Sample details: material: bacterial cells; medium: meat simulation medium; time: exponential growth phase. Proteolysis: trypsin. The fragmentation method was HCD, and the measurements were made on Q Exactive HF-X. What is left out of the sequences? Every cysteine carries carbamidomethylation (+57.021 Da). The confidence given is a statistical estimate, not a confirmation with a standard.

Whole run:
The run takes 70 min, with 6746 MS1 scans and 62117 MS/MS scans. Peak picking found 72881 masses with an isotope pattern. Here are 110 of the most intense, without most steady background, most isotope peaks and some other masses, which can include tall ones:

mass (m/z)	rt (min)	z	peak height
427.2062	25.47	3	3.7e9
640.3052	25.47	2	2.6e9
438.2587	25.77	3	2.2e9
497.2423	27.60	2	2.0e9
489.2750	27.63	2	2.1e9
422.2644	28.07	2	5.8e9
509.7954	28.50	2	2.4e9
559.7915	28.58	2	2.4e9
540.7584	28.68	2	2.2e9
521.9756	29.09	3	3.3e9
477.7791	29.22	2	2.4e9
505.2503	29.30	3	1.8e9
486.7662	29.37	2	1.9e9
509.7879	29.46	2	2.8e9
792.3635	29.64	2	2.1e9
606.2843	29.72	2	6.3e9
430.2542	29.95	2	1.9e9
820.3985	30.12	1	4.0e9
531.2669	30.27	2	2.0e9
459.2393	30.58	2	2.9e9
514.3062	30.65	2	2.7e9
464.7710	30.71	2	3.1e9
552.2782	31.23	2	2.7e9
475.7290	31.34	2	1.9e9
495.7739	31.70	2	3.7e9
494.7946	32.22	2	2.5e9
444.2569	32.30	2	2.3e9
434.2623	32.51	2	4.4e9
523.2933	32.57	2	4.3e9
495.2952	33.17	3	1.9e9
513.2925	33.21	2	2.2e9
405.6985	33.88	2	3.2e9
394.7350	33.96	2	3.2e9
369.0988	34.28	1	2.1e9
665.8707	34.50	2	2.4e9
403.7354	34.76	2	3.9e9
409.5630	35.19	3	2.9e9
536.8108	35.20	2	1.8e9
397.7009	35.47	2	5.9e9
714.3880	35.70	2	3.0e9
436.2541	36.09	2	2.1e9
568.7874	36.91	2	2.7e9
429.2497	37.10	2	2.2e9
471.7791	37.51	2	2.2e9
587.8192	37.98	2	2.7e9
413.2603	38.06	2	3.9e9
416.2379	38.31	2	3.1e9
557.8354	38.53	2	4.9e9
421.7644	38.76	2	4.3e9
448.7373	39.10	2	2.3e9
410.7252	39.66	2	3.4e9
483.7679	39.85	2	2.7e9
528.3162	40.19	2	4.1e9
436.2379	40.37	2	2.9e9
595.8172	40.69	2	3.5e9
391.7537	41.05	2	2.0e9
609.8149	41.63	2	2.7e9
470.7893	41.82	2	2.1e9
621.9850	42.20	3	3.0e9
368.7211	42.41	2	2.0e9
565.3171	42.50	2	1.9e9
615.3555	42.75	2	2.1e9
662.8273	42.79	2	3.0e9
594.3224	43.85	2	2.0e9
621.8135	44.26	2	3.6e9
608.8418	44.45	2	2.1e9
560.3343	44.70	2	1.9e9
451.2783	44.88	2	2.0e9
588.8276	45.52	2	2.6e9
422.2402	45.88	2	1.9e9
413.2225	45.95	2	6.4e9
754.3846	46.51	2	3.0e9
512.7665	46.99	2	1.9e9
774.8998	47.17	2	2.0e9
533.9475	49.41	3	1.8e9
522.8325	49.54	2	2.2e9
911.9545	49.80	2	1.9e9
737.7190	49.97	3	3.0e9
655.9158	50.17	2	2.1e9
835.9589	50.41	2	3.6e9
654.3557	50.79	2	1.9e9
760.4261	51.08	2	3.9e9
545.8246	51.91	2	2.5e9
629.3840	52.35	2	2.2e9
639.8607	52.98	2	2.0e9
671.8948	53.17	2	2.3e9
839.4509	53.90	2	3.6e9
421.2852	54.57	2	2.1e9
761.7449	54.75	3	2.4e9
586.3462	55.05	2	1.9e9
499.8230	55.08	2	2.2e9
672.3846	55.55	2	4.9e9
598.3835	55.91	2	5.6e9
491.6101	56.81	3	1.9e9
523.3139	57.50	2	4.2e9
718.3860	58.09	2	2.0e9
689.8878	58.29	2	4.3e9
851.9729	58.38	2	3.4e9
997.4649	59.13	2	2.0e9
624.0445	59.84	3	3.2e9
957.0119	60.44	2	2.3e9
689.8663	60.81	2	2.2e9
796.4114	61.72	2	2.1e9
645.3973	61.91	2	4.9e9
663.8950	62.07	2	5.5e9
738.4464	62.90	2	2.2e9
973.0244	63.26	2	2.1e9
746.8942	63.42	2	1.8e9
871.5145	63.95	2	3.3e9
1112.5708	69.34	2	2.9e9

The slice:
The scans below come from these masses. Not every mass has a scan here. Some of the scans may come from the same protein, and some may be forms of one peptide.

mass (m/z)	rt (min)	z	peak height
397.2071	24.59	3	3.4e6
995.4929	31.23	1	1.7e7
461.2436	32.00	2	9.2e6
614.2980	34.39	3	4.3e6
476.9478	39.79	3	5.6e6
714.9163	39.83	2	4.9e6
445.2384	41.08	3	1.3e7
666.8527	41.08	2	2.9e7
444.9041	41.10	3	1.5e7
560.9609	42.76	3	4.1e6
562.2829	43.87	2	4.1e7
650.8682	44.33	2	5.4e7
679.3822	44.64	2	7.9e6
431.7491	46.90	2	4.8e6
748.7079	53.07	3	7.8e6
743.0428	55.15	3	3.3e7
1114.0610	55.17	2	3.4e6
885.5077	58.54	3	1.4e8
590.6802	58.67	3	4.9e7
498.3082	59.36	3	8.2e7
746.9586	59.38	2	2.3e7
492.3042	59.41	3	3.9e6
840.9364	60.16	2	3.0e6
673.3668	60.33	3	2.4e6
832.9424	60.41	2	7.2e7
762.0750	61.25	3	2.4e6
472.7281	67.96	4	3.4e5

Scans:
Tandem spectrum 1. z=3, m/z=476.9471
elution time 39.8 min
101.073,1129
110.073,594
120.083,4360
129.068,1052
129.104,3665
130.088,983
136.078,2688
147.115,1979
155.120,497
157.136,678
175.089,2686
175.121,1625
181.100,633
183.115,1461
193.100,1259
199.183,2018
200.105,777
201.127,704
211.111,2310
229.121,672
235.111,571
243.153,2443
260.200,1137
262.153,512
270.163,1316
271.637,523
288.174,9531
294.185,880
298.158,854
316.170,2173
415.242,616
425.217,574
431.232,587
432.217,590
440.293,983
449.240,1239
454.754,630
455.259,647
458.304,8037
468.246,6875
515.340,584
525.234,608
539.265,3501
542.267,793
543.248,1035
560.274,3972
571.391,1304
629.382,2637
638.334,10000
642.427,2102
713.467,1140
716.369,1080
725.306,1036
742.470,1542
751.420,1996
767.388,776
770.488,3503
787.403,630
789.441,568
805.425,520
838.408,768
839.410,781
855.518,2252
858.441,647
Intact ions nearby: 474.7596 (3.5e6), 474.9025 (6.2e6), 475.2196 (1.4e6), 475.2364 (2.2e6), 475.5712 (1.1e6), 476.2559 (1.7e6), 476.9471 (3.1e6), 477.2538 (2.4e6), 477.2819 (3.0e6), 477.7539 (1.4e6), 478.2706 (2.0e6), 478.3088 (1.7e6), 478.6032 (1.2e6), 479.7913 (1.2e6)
Interpretation: KESSQVGAAIPTLK
P(correct): 99%
Source protein: ROK family protein (CKN69_04050, A0A7Z8G5R2)
Fragment matches:
Q immonium 101.07
y1-H2O 129.10
y1-NH3 130.09
y1 147.12
GAA internal 200.11
y2 260.20
b5-H2O++ 271.64
b4 432.22
y4-H2O 440.29
y4 458.30
b5-H2O 542.27
b5-NH3 543.25
b5 560.27
y5 571.39
y6 642.43
y7 713.47
b7 716.37
y8 770.49
b8 787.40
b9 858.44

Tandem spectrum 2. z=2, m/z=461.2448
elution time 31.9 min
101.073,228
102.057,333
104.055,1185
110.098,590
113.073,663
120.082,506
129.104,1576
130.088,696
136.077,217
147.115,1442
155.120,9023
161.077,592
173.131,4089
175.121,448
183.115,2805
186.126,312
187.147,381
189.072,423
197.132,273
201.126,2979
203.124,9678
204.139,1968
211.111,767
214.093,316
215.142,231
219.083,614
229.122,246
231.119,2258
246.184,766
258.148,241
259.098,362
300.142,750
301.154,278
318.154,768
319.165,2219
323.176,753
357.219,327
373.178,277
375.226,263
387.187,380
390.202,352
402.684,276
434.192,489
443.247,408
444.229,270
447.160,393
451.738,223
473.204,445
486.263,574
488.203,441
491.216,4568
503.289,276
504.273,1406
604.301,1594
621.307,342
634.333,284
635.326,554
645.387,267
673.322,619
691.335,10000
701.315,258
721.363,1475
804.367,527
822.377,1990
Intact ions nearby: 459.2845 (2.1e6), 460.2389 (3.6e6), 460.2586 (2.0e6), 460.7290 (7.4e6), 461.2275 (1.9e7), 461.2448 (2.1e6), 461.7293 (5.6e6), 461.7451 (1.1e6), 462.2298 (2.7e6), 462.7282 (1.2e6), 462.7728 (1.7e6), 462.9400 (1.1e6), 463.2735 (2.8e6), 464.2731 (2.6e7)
Interpretation: TVSMINEK
P(correct): 99%
Source protein: Shikimate dehydrogenase (NADP(+)) (aroE, A0A7Z8G3W0)
Fragment matches:
E immonium 102.06
M immonium 104.06
y1-H2O 129.10
y1-NH3 130.09
y1 147.12
a2 173.13
b2-H2O 183.12
b2 201.13
y2-H2O 258.15
y3-NH3 373.18
y3 390.20
y4-NH3 486.26
y4 503.29
y5 634.33
y6 721.36
Another precursor seems to contribute: VMSIGDDGK (2+, m/z 461.23): y2 204.14, b2 231.12, b3 318.15, y3 319.17, y4 434.19, y5 491.22, y6 604.30, y7 691.34, y8 822.38

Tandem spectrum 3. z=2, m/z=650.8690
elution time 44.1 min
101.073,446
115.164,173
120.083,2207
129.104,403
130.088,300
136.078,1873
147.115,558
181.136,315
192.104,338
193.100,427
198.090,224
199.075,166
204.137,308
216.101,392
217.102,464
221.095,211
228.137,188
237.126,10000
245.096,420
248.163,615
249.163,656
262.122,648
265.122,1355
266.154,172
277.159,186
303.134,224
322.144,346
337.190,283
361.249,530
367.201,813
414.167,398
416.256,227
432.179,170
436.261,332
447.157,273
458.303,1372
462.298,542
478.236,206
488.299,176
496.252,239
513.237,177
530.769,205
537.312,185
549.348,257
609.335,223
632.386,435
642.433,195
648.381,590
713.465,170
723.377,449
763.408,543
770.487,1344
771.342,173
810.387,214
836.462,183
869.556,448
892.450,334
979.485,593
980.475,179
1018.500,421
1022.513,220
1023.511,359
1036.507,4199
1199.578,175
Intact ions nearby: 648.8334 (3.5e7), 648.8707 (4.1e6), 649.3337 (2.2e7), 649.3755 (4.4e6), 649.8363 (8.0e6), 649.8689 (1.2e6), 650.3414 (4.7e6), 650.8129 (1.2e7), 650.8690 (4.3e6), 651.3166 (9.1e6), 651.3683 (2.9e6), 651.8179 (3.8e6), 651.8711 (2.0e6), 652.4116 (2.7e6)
Relative to scan 1, this peptide measures about 128.10 Da lighter. Recurring here: that scan's y1, y4, y6, y7 and y8. Shifted by that mass: that scan's b5 to 432.18 (b4 here).
Interpretation: ESSQVGAAIPTLK
P(correct): 90%
Source protein: ROK family protein (CKN69_04050, A0A7Z8G5R2)
Fragment matches:
Q immonium 101.07
y1-H2O 129.10
y1-NH3 130.09
y1 147.12
b2-H2O 199.08
y3 361.25
b4-H2O 414.17
b4 432.18
y4 458.30
b5-H2O 513.24
y6 642.43
y7 713.47
y8 770.49
y9 869.56
Another precursor seems to contribute: TYGSEDWTLTK (2+, m/z 650.82): y2 248.16, b2 265.12, b3 322.14, y4 462.30, y5 648.38, y6 763.41, y7 892.45, y8 979.49, y9 1036.51, y10 1199.58

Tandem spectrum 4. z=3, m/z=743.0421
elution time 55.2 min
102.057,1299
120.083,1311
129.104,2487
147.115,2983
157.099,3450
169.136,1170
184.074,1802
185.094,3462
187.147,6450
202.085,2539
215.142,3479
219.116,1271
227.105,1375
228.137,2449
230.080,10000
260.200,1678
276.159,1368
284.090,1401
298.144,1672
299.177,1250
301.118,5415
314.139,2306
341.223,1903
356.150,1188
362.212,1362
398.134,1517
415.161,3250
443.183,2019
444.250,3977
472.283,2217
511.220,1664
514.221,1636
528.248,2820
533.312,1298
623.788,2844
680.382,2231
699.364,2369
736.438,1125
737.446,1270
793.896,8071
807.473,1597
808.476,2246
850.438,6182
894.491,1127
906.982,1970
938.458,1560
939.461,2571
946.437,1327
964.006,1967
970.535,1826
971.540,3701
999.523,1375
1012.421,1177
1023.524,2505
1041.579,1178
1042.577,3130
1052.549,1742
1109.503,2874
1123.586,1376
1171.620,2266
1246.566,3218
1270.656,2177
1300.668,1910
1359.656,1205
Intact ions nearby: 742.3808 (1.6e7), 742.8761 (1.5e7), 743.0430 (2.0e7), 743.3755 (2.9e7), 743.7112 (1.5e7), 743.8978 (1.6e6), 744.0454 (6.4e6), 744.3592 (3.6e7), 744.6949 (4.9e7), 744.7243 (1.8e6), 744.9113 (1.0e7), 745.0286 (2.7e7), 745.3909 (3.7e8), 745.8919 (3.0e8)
Interpretation: NDANLLGAVIHYQEMNPAEK
P(correct): 99%
Source protein: ROK family protein (CKN69_04050, A0A7Z8G5R2)
Fragment matches:
E immonium 102.06
y1-H2O 129.10
y1 147.12
a2 202.09
NL internal 228.14
b2 230.08
y2 276.16
b3-NH3 284.09
PAE internal 298.14
ANL internal 299.18
b3 301.12
NLL internal 341.22
b4-NH3 398.13
b4 415.16
y4 444.25
b5-NH3 511.22
b5 528.25
y10++ 623.79
y14++ 793.90
y15++ 850.44
y16++ 906.98
y8 946.44
y17++ 964.01
y18++ 999.52
y9 1109.50
y10 1246.57
y11 1359.66
Another precursor seems to contribute: SPEEAYAYLEALK (2+, m/z 742.38): b2 185.09, y2 260.20, b3 314.14, b4 443.18, b5 514.22, y6 736.44, y7 807.47, y8 970.54, y9 1041.58

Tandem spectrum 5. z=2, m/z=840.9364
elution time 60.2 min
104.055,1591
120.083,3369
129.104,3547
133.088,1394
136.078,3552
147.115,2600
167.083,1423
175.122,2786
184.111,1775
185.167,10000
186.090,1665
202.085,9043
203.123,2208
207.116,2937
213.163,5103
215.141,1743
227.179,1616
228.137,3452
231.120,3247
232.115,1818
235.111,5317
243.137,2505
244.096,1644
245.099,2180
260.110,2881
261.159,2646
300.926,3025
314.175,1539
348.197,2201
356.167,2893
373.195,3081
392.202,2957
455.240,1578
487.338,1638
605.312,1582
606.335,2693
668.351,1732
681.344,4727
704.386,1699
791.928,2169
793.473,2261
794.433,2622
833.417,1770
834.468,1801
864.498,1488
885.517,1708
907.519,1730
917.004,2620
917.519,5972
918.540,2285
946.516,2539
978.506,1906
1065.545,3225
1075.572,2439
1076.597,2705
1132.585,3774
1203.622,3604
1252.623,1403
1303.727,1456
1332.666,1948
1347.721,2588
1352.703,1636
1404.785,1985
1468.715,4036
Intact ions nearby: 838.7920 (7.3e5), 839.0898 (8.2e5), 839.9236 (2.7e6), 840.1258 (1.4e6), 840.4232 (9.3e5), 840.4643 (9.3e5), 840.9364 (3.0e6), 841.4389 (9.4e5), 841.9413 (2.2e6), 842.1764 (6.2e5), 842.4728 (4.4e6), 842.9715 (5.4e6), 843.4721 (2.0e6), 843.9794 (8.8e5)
Interpretation: AYLEAGELEVELMGR at M+1
P(correct): 90%
Source protein: Glucose-1-phosphate thymidylyltransferase (rfbA, A0A2R7ZXY9)
Fragment matches:
M immonium 104.06
Y immonium 136.08
y1 175.12
a2 207.12
b2 235.11
LEA internal 314.18
b3 348.20
y5 605.31
y6 704.39
y8 946.52
y10 1132.59
y11 1203.62
y12 1332.67

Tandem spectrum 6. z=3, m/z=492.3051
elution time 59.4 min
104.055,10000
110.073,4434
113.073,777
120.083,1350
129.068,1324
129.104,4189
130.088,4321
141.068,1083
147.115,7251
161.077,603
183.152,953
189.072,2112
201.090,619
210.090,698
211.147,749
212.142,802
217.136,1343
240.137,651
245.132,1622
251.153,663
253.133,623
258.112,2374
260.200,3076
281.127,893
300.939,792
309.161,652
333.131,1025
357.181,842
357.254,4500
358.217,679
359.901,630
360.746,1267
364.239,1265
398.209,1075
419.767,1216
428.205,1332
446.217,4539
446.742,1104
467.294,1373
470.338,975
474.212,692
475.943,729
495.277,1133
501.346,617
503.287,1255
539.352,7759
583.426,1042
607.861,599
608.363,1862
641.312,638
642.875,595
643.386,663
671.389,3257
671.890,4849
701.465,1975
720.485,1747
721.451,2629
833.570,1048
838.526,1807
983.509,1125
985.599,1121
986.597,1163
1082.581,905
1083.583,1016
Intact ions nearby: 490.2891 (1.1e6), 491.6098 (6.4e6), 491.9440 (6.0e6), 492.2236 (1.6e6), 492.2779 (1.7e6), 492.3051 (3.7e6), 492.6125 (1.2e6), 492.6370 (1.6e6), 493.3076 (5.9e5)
Interpretation: GT[-18.0106]SAVPFLHLIPIK
P(correct): 60%
Alternative assignments: GTS[-18.0106]AVPFLHLIPIK, probability 25%
Positional isomers that this scan does not fully resolve.
Source protein: ROK family protein (CKN69_04050, A0A7Z8G5R2)
Fragment matches, taking the likeliest candidate:
H immonium 110.07
a2 113.07
F immonium 120.08
y1-H2O 129.10
y1-NH3 130.09
b2 141.07
y1 147.12
b3-H2O 210.09
y2 260.20
b4-H2O 281.13
y3 357.25
PFL internal 358.22
y6++ 360.75
LHL internal 364.24
b5 398.21
b9++ 446.74
y4 470.34
PFLH internal 495.28
b10++ 503.29
y9++ 539.35
y5 583.43
PFLHL internal 608.36
y6 720.49
PFLHLI internal 721.45
y7 833.57

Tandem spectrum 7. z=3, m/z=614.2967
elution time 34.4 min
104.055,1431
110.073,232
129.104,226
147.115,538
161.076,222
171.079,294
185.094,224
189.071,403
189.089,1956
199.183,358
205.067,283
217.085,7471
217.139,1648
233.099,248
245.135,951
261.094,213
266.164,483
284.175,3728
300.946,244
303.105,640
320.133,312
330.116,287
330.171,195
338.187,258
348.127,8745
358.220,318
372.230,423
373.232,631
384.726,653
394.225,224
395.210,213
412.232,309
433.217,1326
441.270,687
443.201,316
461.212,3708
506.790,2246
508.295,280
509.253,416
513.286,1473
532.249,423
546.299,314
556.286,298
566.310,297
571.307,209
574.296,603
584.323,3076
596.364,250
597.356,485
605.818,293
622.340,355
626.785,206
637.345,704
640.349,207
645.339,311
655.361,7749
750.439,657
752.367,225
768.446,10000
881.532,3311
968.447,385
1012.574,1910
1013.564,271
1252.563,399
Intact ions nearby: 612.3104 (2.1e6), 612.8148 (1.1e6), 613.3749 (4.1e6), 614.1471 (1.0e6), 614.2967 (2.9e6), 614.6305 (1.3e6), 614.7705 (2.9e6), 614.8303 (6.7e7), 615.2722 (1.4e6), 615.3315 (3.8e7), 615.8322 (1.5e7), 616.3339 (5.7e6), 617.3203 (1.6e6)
Interpretation: unknown

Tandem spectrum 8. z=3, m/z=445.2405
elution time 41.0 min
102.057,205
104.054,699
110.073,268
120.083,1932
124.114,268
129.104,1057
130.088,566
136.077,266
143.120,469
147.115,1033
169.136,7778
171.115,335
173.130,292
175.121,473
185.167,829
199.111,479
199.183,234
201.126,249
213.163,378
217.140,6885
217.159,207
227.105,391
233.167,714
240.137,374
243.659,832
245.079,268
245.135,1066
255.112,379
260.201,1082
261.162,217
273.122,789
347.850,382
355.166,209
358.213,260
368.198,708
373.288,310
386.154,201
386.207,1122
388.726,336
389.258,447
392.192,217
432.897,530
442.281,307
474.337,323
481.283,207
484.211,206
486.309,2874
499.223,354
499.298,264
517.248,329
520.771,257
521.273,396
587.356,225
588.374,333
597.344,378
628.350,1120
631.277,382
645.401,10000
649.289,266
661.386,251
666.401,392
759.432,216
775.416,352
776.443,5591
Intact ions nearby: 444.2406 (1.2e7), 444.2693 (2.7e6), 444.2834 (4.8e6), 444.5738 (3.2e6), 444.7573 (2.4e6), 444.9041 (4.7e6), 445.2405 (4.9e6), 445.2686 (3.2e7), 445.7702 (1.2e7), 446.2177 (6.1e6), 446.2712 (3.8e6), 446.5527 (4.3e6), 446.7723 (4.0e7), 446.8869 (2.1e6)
Interpretation: EKDEFPTPLTR at M+1
P(correct): 85%
Alternative assignments: none of these, probability 15%
Source protein: ROK family protein (CKN69_04050, A0A7Z8G5R2)
Fragment matches:
a1 102.06
F immonium 120.08
y1 175.12
b2-H2O 240.14
y4++ 243.66
b3-H2O 355.17
y3 389.26
b4-H2O 484.21
y4 486.31
y5 587.36
b5-H2O 631.28
b5 649.29
y6-H2O 666.40

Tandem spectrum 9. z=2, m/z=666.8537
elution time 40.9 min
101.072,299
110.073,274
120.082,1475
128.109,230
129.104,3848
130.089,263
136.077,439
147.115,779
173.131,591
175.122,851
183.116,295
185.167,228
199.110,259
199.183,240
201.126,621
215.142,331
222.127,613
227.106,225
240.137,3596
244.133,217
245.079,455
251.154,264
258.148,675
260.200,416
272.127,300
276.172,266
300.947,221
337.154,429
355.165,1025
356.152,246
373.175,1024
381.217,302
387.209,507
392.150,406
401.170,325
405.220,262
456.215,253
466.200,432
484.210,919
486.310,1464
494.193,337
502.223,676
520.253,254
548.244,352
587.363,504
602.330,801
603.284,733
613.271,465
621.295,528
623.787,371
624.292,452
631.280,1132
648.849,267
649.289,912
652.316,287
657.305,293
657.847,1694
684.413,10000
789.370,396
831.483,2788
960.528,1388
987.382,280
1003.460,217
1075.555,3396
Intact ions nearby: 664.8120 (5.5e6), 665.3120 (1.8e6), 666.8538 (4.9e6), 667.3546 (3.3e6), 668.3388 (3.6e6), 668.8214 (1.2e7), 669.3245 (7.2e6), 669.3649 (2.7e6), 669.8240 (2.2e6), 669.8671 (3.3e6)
Interpretation: EKDEFPTPLTR
P(correct): 99%
Source protein: ROK family protein (CKN69_04050, A0A7Z8G5R2)
Fragment matches:
F immonium 120.08
y1 175.12
PT internal 199.11
LT internal 215.14
b2-H2O 240.14
KD internal 244.13
DE internal 245.08
b2 258.15
y2 276.17
b3-H2O 355.17
b3-NH3 356.15
b3 373.18
DEF internal 392.15
b4-H2O 484.21
y4 486.31
b4 502.22
y5 587.36
y10++ 602.33
a5 621.30
b5-H2O 631.28
b5 649.29
precursor-H2O++ 657.85
y6 684.41
y7 831.48
y8 960.53
y9 1075.56

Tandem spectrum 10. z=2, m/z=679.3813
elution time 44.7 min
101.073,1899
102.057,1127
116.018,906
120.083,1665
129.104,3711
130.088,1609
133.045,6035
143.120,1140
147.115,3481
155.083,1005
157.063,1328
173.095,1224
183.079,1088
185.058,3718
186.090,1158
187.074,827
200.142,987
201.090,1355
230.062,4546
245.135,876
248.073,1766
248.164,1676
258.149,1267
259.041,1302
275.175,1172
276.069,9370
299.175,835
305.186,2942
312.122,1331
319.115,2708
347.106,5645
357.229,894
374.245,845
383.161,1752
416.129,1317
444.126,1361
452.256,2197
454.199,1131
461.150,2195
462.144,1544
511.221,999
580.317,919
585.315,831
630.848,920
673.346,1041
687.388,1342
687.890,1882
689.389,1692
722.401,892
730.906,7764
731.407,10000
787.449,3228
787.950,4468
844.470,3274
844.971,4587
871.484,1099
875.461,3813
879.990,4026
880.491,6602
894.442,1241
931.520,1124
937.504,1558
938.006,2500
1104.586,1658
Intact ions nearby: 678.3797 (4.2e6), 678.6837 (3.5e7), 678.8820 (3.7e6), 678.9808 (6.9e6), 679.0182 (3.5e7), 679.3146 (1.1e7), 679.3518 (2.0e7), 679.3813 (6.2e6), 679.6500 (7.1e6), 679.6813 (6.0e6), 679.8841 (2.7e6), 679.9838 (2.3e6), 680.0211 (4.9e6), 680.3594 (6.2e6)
Interpretation: GLQQADVSIIGEK
P(correct): 55%
Alternative assignments: none of these, probability 45%
Source protein: Shikimate dehydrogenase (NADP(+)) (aroE, A0A7Z8G3W0), if the peptide is right
Fragment matches:
y1-NH3 130.09
a2 143.12
y1 147.12
y2-H2O 258.15
b3 299.18
y11-H2O++ 585.32
y9 931.52

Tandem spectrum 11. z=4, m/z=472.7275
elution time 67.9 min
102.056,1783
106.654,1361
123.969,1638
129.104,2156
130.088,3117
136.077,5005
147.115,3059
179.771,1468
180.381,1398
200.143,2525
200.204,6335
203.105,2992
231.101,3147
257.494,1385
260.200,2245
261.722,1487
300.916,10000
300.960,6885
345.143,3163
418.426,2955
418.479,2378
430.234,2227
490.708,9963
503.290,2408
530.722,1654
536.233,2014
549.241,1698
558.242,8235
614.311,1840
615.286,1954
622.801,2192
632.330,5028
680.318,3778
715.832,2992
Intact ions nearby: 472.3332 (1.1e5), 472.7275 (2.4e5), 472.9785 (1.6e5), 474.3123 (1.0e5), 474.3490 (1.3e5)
Interpretation: none found

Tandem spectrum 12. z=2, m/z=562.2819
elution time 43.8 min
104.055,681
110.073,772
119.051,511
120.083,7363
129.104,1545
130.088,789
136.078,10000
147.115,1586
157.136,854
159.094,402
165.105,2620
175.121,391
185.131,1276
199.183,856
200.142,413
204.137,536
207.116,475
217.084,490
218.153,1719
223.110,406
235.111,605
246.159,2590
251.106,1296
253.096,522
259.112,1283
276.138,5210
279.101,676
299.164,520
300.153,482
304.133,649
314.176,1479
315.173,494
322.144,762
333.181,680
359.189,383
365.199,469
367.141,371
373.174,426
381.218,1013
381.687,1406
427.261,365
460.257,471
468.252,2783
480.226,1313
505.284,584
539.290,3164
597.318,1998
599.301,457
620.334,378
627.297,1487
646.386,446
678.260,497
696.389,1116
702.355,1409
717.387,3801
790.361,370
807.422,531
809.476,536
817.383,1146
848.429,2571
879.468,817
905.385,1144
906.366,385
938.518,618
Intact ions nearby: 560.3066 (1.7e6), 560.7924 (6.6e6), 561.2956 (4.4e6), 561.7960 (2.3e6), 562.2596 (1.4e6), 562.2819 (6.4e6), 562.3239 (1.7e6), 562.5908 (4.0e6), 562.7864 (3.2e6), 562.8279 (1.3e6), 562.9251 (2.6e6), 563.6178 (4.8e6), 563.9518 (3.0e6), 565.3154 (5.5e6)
Interpretation: FQMPSSIEGK
P(correct): 99%
Source protein: ROK family protein (CKN69_04050, A0A7Z8G5R2)
Fragment matches:
M immonium 104.06
F immonium 120.08
y1-H2O 129.10
y1-NH3 130.09
y1 147.12
y2 204.14
b2-NH3 259.11
b2 276.14
y3-H2O 315.17
y3 333.18
y6 620.33
y7 717.39
y8 848.43

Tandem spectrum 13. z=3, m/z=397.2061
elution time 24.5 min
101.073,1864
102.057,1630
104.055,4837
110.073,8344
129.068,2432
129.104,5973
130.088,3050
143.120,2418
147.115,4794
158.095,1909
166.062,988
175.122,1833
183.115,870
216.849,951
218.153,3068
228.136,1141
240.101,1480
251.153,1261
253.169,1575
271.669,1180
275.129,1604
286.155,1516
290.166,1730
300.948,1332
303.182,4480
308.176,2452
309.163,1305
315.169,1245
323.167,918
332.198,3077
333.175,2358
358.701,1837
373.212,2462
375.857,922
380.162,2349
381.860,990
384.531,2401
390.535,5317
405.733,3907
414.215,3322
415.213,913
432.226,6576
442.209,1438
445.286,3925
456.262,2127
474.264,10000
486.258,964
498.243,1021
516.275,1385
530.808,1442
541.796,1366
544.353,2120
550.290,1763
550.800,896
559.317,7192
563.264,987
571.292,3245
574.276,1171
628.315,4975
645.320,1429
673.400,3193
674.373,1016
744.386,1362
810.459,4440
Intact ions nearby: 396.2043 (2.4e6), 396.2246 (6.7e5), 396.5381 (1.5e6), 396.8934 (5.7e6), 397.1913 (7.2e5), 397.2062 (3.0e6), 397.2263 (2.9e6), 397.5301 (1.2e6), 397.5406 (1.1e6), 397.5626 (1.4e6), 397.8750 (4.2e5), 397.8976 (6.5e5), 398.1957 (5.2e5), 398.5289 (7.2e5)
Interpretation: none found

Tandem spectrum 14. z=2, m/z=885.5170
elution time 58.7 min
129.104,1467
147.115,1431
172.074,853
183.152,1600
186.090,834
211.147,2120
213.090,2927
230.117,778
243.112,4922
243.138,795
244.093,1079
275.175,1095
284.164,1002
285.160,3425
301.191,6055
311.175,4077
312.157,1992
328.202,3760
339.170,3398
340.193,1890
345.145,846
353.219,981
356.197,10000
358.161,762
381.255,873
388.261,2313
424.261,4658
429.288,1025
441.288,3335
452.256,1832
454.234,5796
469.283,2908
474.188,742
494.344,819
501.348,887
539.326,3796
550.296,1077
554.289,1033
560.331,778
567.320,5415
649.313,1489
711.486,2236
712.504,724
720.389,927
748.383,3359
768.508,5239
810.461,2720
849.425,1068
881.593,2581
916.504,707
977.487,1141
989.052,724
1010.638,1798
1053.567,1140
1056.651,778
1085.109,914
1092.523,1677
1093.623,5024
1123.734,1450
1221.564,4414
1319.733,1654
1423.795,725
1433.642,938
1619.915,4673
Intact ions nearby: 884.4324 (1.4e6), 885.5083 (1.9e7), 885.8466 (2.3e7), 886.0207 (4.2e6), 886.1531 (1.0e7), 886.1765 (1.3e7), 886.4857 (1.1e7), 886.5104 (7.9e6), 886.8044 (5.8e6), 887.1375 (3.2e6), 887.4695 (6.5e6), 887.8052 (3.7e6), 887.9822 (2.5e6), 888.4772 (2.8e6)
Interpretation: LDELDKTIAQQLAALK
P(correct): 90%
Source protein: ROK family protein (CKN69_04050, A0A7Z8G5R2)
Fragment matches:
y1 147.12
b3 358.16
b13++ 720.39
y10 1056.65

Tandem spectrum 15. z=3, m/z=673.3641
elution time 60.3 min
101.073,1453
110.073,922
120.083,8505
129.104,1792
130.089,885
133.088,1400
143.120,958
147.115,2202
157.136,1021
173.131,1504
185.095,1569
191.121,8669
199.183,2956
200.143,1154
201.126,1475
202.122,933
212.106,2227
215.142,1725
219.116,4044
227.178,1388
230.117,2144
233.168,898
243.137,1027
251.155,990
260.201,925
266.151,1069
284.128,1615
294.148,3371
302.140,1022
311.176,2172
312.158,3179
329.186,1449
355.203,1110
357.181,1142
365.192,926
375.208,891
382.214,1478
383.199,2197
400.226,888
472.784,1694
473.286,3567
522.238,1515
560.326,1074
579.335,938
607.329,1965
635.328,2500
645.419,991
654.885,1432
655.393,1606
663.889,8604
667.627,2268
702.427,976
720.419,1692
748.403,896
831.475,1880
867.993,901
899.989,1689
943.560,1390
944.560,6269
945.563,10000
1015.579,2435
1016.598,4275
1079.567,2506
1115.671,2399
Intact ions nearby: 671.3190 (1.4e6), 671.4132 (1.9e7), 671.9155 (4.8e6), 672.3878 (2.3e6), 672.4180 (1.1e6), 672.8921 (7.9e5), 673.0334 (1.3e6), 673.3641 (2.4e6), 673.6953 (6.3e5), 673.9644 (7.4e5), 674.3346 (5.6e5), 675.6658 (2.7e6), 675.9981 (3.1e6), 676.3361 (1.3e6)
Interpretation: AFLENLHLPSFIINNM[+15.9949]K at M+1
P(correct): 75%
Alternative assignments: AFLEN[+0.9840]LHLPSFIINNM[+15.9949]K, probability 5%; none of these, probability 20%
A deamidated peptide is hard to tell from a heavier isotope of the unmodified one.
Source protein: Phosphatidylglycerol--prolipoprotein diacylglyceryl transferase (lgt, A0A5F0MHL6), if the peptide is right
Fragment matches, taking the likeliest candidate:
H immonium 110.07
F immonium 120.08
y1-H2O 129.10
y1-NH3 130.09
y1 147.12
a2 191.12
b2 219.12
y2 294.15
LEN internal 357.18
y4 522.24
y5 635.33
y6 748.40
y15-CH4SO++ 867.99
y15++ 899.99
y9 1079.57

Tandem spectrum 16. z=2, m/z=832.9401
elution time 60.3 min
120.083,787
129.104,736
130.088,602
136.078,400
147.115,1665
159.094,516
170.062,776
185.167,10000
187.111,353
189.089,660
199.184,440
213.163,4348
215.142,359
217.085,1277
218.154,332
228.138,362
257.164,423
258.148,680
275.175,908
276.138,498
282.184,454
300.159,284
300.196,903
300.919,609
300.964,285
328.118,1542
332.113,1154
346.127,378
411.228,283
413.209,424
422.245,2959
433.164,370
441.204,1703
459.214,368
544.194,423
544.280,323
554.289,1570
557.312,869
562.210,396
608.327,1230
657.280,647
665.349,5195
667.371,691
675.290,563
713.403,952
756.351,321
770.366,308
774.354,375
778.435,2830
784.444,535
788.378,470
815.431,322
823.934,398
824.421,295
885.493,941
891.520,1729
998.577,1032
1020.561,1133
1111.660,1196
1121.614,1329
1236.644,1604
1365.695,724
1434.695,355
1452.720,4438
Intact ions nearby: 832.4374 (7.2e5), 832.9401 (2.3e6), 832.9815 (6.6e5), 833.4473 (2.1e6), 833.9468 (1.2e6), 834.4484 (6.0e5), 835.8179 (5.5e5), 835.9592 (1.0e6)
Interpretation: LVSEDTELLGWFQK
P(correct): 99%
Source protein: ROK family protein (CKN69_04050, A0A7Z8G5R2)
Fragment matches:
F immonium 120.08
y1-H2O 129.10
y1-NH3 130.09
y1 147.12
W immonium 159.09
a2 185.17
VS internal 187.11
SE-CO internal 189.09
b2 213.16
SE internal 217.09
y2-H2O 257.16
y2-NH3 258.15
y2 275.18
FQ internal 276.14
b3-H2O 282.18
b3 300.20
EDT-H2O internal 328.12
SED internal 332.11
EDT internal 346.13
b4-H2O 411.23
y3 422.25
SEDT internal 433.16
DTEL internal 459.21
y4 608.33
y5 665.35
b7-H2O 756.35
b7 774.35
y6 778.44
precursor-H2O++ 823.93
precursor-NH3++ 824.42
y7 891.52
y8 1020.56
y9 1121.61
y10 1236.64
y11 1365.70
y12 1452.72

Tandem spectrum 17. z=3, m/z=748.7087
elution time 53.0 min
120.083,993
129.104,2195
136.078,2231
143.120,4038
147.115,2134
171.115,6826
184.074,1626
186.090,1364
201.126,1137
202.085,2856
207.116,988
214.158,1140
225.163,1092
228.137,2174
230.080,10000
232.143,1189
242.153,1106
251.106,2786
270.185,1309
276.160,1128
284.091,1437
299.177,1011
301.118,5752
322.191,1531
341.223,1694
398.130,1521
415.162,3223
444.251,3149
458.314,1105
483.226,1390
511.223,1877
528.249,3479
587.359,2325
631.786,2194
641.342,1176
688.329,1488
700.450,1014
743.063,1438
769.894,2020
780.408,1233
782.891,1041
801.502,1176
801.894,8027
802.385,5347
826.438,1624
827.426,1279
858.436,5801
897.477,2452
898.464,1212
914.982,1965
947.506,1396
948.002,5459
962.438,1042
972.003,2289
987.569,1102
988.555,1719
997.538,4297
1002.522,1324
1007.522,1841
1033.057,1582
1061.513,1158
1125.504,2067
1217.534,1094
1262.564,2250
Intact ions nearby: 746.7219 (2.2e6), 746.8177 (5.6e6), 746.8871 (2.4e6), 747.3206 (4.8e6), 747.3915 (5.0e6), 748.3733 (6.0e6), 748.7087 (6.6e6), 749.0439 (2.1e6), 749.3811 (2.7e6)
Interpretation: NDANLLGAVIHYQEM[+15.9949]NPAEK at M+1
P(correct): 99%
Source protein: ROK family protein (CKN69_04050, A0A7Z8G5R2)
Fragment matches:
y1-H2O 129.10
Y immonium 136.08
LG-CO internal 143.12
y1 147.12
LG internal 171.12
AN internal 186.09
a2 202.09
NL internal 228.14
b2 230.08
LGA internal 242.15
y2 276.16
b3-NH3 284.09
ANL internal 299.18
b3 301.12
NLL internal 341.22
b4 415.16
y4 444.25
b5-NH3 511.22
b5 528.25
y10++ 631.79
b12++ 641.34
y11++ 688.33
b14++ 769.89
y14++ 801.89
y15-CH4SO++ 826.44
y15++ 858.44
y16++ 914.98
y8 962.44
y17++ 972.00
y18++ 1007.52
y9 1125.50
y10 1262.56

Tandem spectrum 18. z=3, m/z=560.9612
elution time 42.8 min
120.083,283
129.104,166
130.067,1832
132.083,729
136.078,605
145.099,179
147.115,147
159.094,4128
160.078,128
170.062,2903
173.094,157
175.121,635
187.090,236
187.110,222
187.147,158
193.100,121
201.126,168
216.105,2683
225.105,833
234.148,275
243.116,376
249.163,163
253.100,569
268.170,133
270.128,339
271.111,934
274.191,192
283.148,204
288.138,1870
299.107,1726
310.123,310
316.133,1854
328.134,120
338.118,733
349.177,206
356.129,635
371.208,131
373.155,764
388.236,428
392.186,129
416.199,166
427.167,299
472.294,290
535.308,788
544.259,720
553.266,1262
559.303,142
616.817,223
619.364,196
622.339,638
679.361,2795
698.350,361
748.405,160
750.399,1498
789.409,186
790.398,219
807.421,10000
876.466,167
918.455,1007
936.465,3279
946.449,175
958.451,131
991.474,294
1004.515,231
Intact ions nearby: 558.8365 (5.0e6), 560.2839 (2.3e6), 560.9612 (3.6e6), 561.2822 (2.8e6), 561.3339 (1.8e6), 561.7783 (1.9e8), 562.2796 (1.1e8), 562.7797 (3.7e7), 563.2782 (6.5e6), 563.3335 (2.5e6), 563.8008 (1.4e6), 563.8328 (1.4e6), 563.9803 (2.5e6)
Interpretation: ATLYDISDEEQLRK
P(correct): 90%
Source protein: Shikimate dehydrogenase (NADP(+)) (aroE, A0A7Z8G3W0)
Fragment matches:
y1-H2O 129.10
Y immonium 136.08
a2 145.10
y1 147.12
b2 173.09
b3-H2O 268.17
y9++ 559.30
y10++ 616.82
y11++ 698.35
y8 1004.52
Another precursor seems to contribute: WEGAGSFNVR (2+, m/z 561.78): y1 175.12, y2 274.19, b2 316.13, b3 373.16, y3 388.24, y4 535.31, y5 622.34, y6 679.36, y7 750.40, y8 807.42, y9 936.47

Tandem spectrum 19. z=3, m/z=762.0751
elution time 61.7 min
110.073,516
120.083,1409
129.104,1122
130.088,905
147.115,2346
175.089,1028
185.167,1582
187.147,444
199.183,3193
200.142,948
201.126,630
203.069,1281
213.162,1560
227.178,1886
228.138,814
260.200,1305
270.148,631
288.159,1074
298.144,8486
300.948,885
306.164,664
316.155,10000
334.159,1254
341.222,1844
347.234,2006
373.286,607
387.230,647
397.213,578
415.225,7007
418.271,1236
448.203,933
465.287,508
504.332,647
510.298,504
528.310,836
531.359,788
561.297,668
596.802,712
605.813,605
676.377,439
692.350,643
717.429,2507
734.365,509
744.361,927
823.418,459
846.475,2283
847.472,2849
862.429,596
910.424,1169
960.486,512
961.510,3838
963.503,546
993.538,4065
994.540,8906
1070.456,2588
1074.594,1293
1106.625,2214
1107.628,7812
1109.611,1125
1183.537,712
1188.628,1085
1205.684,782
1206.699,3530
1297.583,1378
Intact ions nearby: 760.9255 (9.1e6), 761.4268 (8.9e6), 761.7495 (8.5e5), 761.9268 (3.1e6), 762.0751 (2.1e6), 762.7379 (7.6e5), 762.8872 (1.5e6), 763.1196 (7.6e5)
Interpretation: unassigned

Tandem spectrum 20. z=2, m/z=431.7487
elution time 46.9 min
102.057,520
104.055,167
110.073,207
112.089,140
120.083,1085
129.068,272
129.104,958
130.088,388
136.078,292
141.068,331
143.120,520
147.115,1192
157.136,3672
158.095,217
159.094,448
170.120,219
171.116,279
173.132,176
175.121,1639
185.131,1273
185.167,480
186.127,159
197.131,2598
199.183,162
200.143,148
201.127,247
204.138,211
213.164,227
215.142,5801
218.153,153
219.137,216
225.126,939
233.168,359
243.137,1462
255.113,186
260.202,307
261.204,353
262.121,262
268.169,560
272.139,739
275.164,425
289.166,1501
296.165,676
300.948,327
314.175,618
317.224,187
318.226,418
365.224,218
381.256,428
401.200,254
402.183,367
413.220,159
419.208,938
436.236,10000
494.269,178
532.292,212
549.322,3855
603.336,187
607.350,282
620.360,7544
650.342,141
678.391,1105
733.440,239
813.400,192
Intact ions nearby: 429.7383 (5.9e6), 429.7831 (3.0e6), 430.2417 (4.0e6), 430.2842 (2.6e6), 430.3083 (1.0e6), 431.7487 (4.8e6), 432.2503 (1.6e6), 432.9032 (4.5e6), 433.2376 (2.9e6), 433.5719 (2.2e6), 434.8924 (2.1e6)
Interpretation: ELAIFNR
P(correct): 99%
Source protein: Shikimate dehydrogenase (NADP(+)) (aroE, A0A7Z8G3W0)
Fragment matches:
a1 102.06
R-NH3 immonium 112.09
F immonium 120.08
LA-CO internal 157.14
y1-NH3 158.10
y1 175.12
LA internal 185.13
a2 215.14
b2-H2O 225.13
b2 243.14
FN internal 262.12
y2-NH3 272.14
y4++ 275.16
y2 289.17
b3-H2O 296.17
b3 314.18
y3-NH3 419.21
y3 436.24
y4-NH3 532.29
y4 549.32
y5-NH3 603.34
y5 620.36
y6 733.44

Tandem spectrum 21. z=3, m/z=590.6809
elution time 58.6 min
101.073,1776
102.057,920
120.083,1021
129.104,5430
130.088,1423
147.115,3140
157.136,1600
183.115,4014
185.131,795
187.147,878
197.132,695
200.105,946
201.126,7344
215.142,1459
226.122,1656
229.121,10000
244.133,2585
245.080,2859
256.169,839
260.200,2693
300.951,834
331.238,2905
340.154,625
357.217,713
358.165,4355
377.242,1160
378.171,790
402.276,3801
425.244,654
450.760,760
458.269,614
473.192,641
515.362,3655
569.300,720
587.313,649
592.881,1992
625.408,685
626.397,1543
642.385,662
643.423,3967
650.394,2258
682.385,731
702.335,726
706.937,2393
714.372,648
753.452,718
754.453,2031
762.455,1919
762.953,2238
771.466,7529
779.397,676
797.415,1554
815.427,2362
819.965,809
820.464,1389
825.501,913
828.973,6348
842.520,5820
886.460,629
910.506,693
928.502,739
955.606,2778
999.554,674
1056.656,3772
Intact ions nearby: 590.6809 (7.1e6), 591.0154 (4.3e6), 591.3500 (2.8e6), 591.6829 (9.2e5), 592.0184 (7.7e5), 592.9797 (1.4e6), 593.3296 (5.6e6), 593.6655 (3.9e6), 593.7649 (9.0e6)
Same neutral mass as scan 14, in a different charge state and at about the same time. Shared peaks include scan 14's b3, y1 and y10.
Interpretation: LDELDKTIAQQLAALK
P(correct): 99%
Source protein: ROK family protein (CKN69_04050, A0A7Z8G5R2)
Fragment matches:
Q immonium 101.07
E immonium 102.06
y1-H2O 129.10
y1-NH3 130.09
y1 147.12
IA-CO internal 157.14
IA internal 185.13
TI-CO internal 187.15
TI-H2O internal 197.13
AQ internal 200.11
a2 201.13
TI internal 215.14
b2 229.12
DK internal 244.13
DE internal 245.08
LAA internal 256.17
y2 260.20
y3 331.24
b3-H2O 340.15
LDK internal 357.22
b3 358.17
y4 402.28
LDKT internal 458.27
DELD internal 473.19
y5 515.36
y11++ 592.88
y6-NH3 626.40
y6 643.42
y12++ 650.39
y13++ 706.94
b6 714.37
y7-NH3 754.45
y14-H2O++ 762.46
y14-NH3++ 762.95
y14++ 771.47
b7-H2O 797.42
b7 815.43
y15-H2O++ 819.97
y15-NH3++ 820.46
y8-NH3 825.50
y15++ 828.97
y8 842.52
b8-H2O 910.51
b8 928.50
y9 955.61
b9 999.55
y10 1056.66

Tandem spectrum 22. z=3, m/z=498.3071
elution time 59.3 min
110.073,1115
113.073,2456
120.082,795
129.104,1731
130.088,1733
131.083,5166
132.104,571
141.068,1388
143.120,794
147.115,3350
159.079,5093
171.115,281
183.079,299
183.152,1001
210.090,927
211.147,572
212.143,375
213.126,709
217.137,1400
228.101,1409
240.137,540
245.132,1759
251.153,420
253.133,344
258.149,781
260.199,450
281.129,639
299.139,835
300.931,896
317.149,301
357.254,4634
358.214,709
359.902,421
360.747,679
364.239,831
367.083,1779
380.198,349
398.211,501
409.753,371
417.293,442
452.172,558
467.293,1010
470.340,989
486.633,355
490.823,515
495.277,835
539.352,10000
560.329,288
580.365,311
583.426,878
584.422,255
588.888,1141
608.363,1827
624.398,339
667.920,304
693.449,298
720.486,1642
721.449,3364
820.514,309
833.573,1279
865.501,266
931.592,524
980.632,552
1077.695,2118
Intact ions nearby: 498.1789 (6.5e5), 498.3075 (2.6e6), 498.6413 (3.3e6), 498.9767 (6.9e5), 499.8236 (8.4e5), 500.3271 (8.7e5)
Interpretation: GTSAVPFLHLIPIK
P(correct): 99%
Source protein: ROK family protein (CKN69_04050, A0A7Z8G5R2)
Fragment matches:
H immonium 110.07
F immonium 120.08
y1-H2O 129.10
y1-NH3 130.09
a2 131.08
b2-H2O 141.07
AV-CO internal 143.12
y1 147.12
b2 159.08
AV internal 171.12
IP-CO internal 183.15
IP internal 211.15
PF-CO internal 217.14
b3-H2O 228.10
SAV-H2O internal 240.14
PF internal 245.13
LH internal 251.15
SAV internal 258.15
y2 260.20
b4-H2O 299.14
b4 317.15
y3 357.25
PFL internal 358.21
y6++ 360.75
LHL internal 364.24
b5-H2O 398.21
y7++ 417.29
y4 470.34
y8++ 490.82
PFLH internal 495.28
y9++ 539.35
y10-NH3++ 580.37
y5 583.43
y10++ 588.89
b12-H2O++ 608.36
y11++ 624.40
y12++ 667.92
y6 720.49
PFLHLI internal 721.45
y7 833.57
y8 980.63
y9 1077.70

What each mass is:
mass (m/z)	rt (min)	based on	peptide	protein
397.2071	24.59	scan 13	not assigned	-
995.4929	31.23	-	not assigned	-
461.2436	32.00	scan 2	TVSMINEK	aroE
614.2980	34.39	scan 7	not assigned	-
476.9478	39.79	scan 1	KESSQVGAAIPTLK	ROK family protein (A0A7Z8G5R2)
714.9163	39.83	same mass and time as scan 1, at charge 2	KESSQVGAAIPTLK	ROK family protein (A0A7Z8G5R2)
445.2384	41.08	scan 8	EKDEFPTPLTR at M+1	ROK family protein (A0A7Z8G5R2)
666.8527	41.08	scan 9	EKDEFPTPLTR	ROK family protein (A0A7Z8G5R2)
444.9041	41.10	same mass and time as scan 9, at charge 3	EKDEFPTPLTR	ROK family protein (A0A7Z8G5R2)
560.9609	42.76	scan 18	ATLYDISDEEQLRK	aroE
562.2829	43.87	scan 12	FQMPSSIEGK	ROK family protein (A0A7Z8G5R2)
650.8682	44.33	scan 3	ESSQVGAAIPTLK	ROK family protein (A0A7Z8G5R2)
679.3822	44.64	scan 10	GLQQADVSIIGEK (uncertain)	aroE, if the peptide is right
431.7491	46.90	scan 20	ELAIFNR	aroE
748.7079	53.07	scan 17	NDANLLGAVIHYQEM[+15.9949]NPAEK at M+1	ROK family protein (A0A7Z8G5R2)
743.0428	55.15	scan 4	NDANLLGAVIHYQEMNPAEK	ROK family protein (A0A7Z8G5R2)
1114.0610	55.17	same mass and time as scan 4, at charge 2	NDANLLGAVIHYQEMNPAEK	ROK family protein (A0A7Z8G5R2)
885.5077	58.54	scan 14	LDELDKTIAQQLAALK	ROK family protein (A0A7Z8G5R2)
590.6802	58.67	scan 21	LDELDKTIAQQLAALK	ROK family protein (A0A7Z8G5R2)
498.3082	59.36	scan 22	GTSAVPFLHLIPIK	ROK family protein (A0A7Z8G5R2)
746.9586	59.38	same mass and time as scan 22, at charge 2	GTSAVPFLHLIPIK	ROK family protein (A0A7Z8G5R2)
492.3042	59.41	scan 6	GT[-18.0106]SAVPFLHLIPIK (site uncertain)	ROK family protein (A0A7Z8G5R2)
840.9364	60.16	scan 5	AYLEAGELEVELMGR at M+1	rfbA
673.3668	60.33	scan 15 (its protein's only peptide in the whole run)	AFLENLHLPSFIINNM[+15.9949]K at M+1 (uncertain)	lgt, if the peptide is right (rests on one peptide)
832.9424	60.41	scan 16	LVSEDTELLGWFQK	ROK family protein (A0A7Z8G5R2)
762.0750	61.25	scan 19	not assigned	-
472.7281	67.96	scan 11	not assigned	-

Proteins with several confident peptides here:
- Scans 1, 3, 4, 6, 8, 9, 12, 14, 16, 17, 21 and 22: 8 peptides of ROK family protein (CKN69_04050, A0A7Z8G5R2). These scans cover residues 25-35, 75-88, 151-166, 184-193, 256-269, 273-286 and 292-311 of its 311 residues.
- Scans 2, 18 and 20: 3 peptides of Shikimate dehydrogenase (NADP(+)) (aroE, A0A7Z8G3W0). These scans cover residues 152-158, 169-176 and 181-194 of its 288 residues. Scan 10 may belong here too.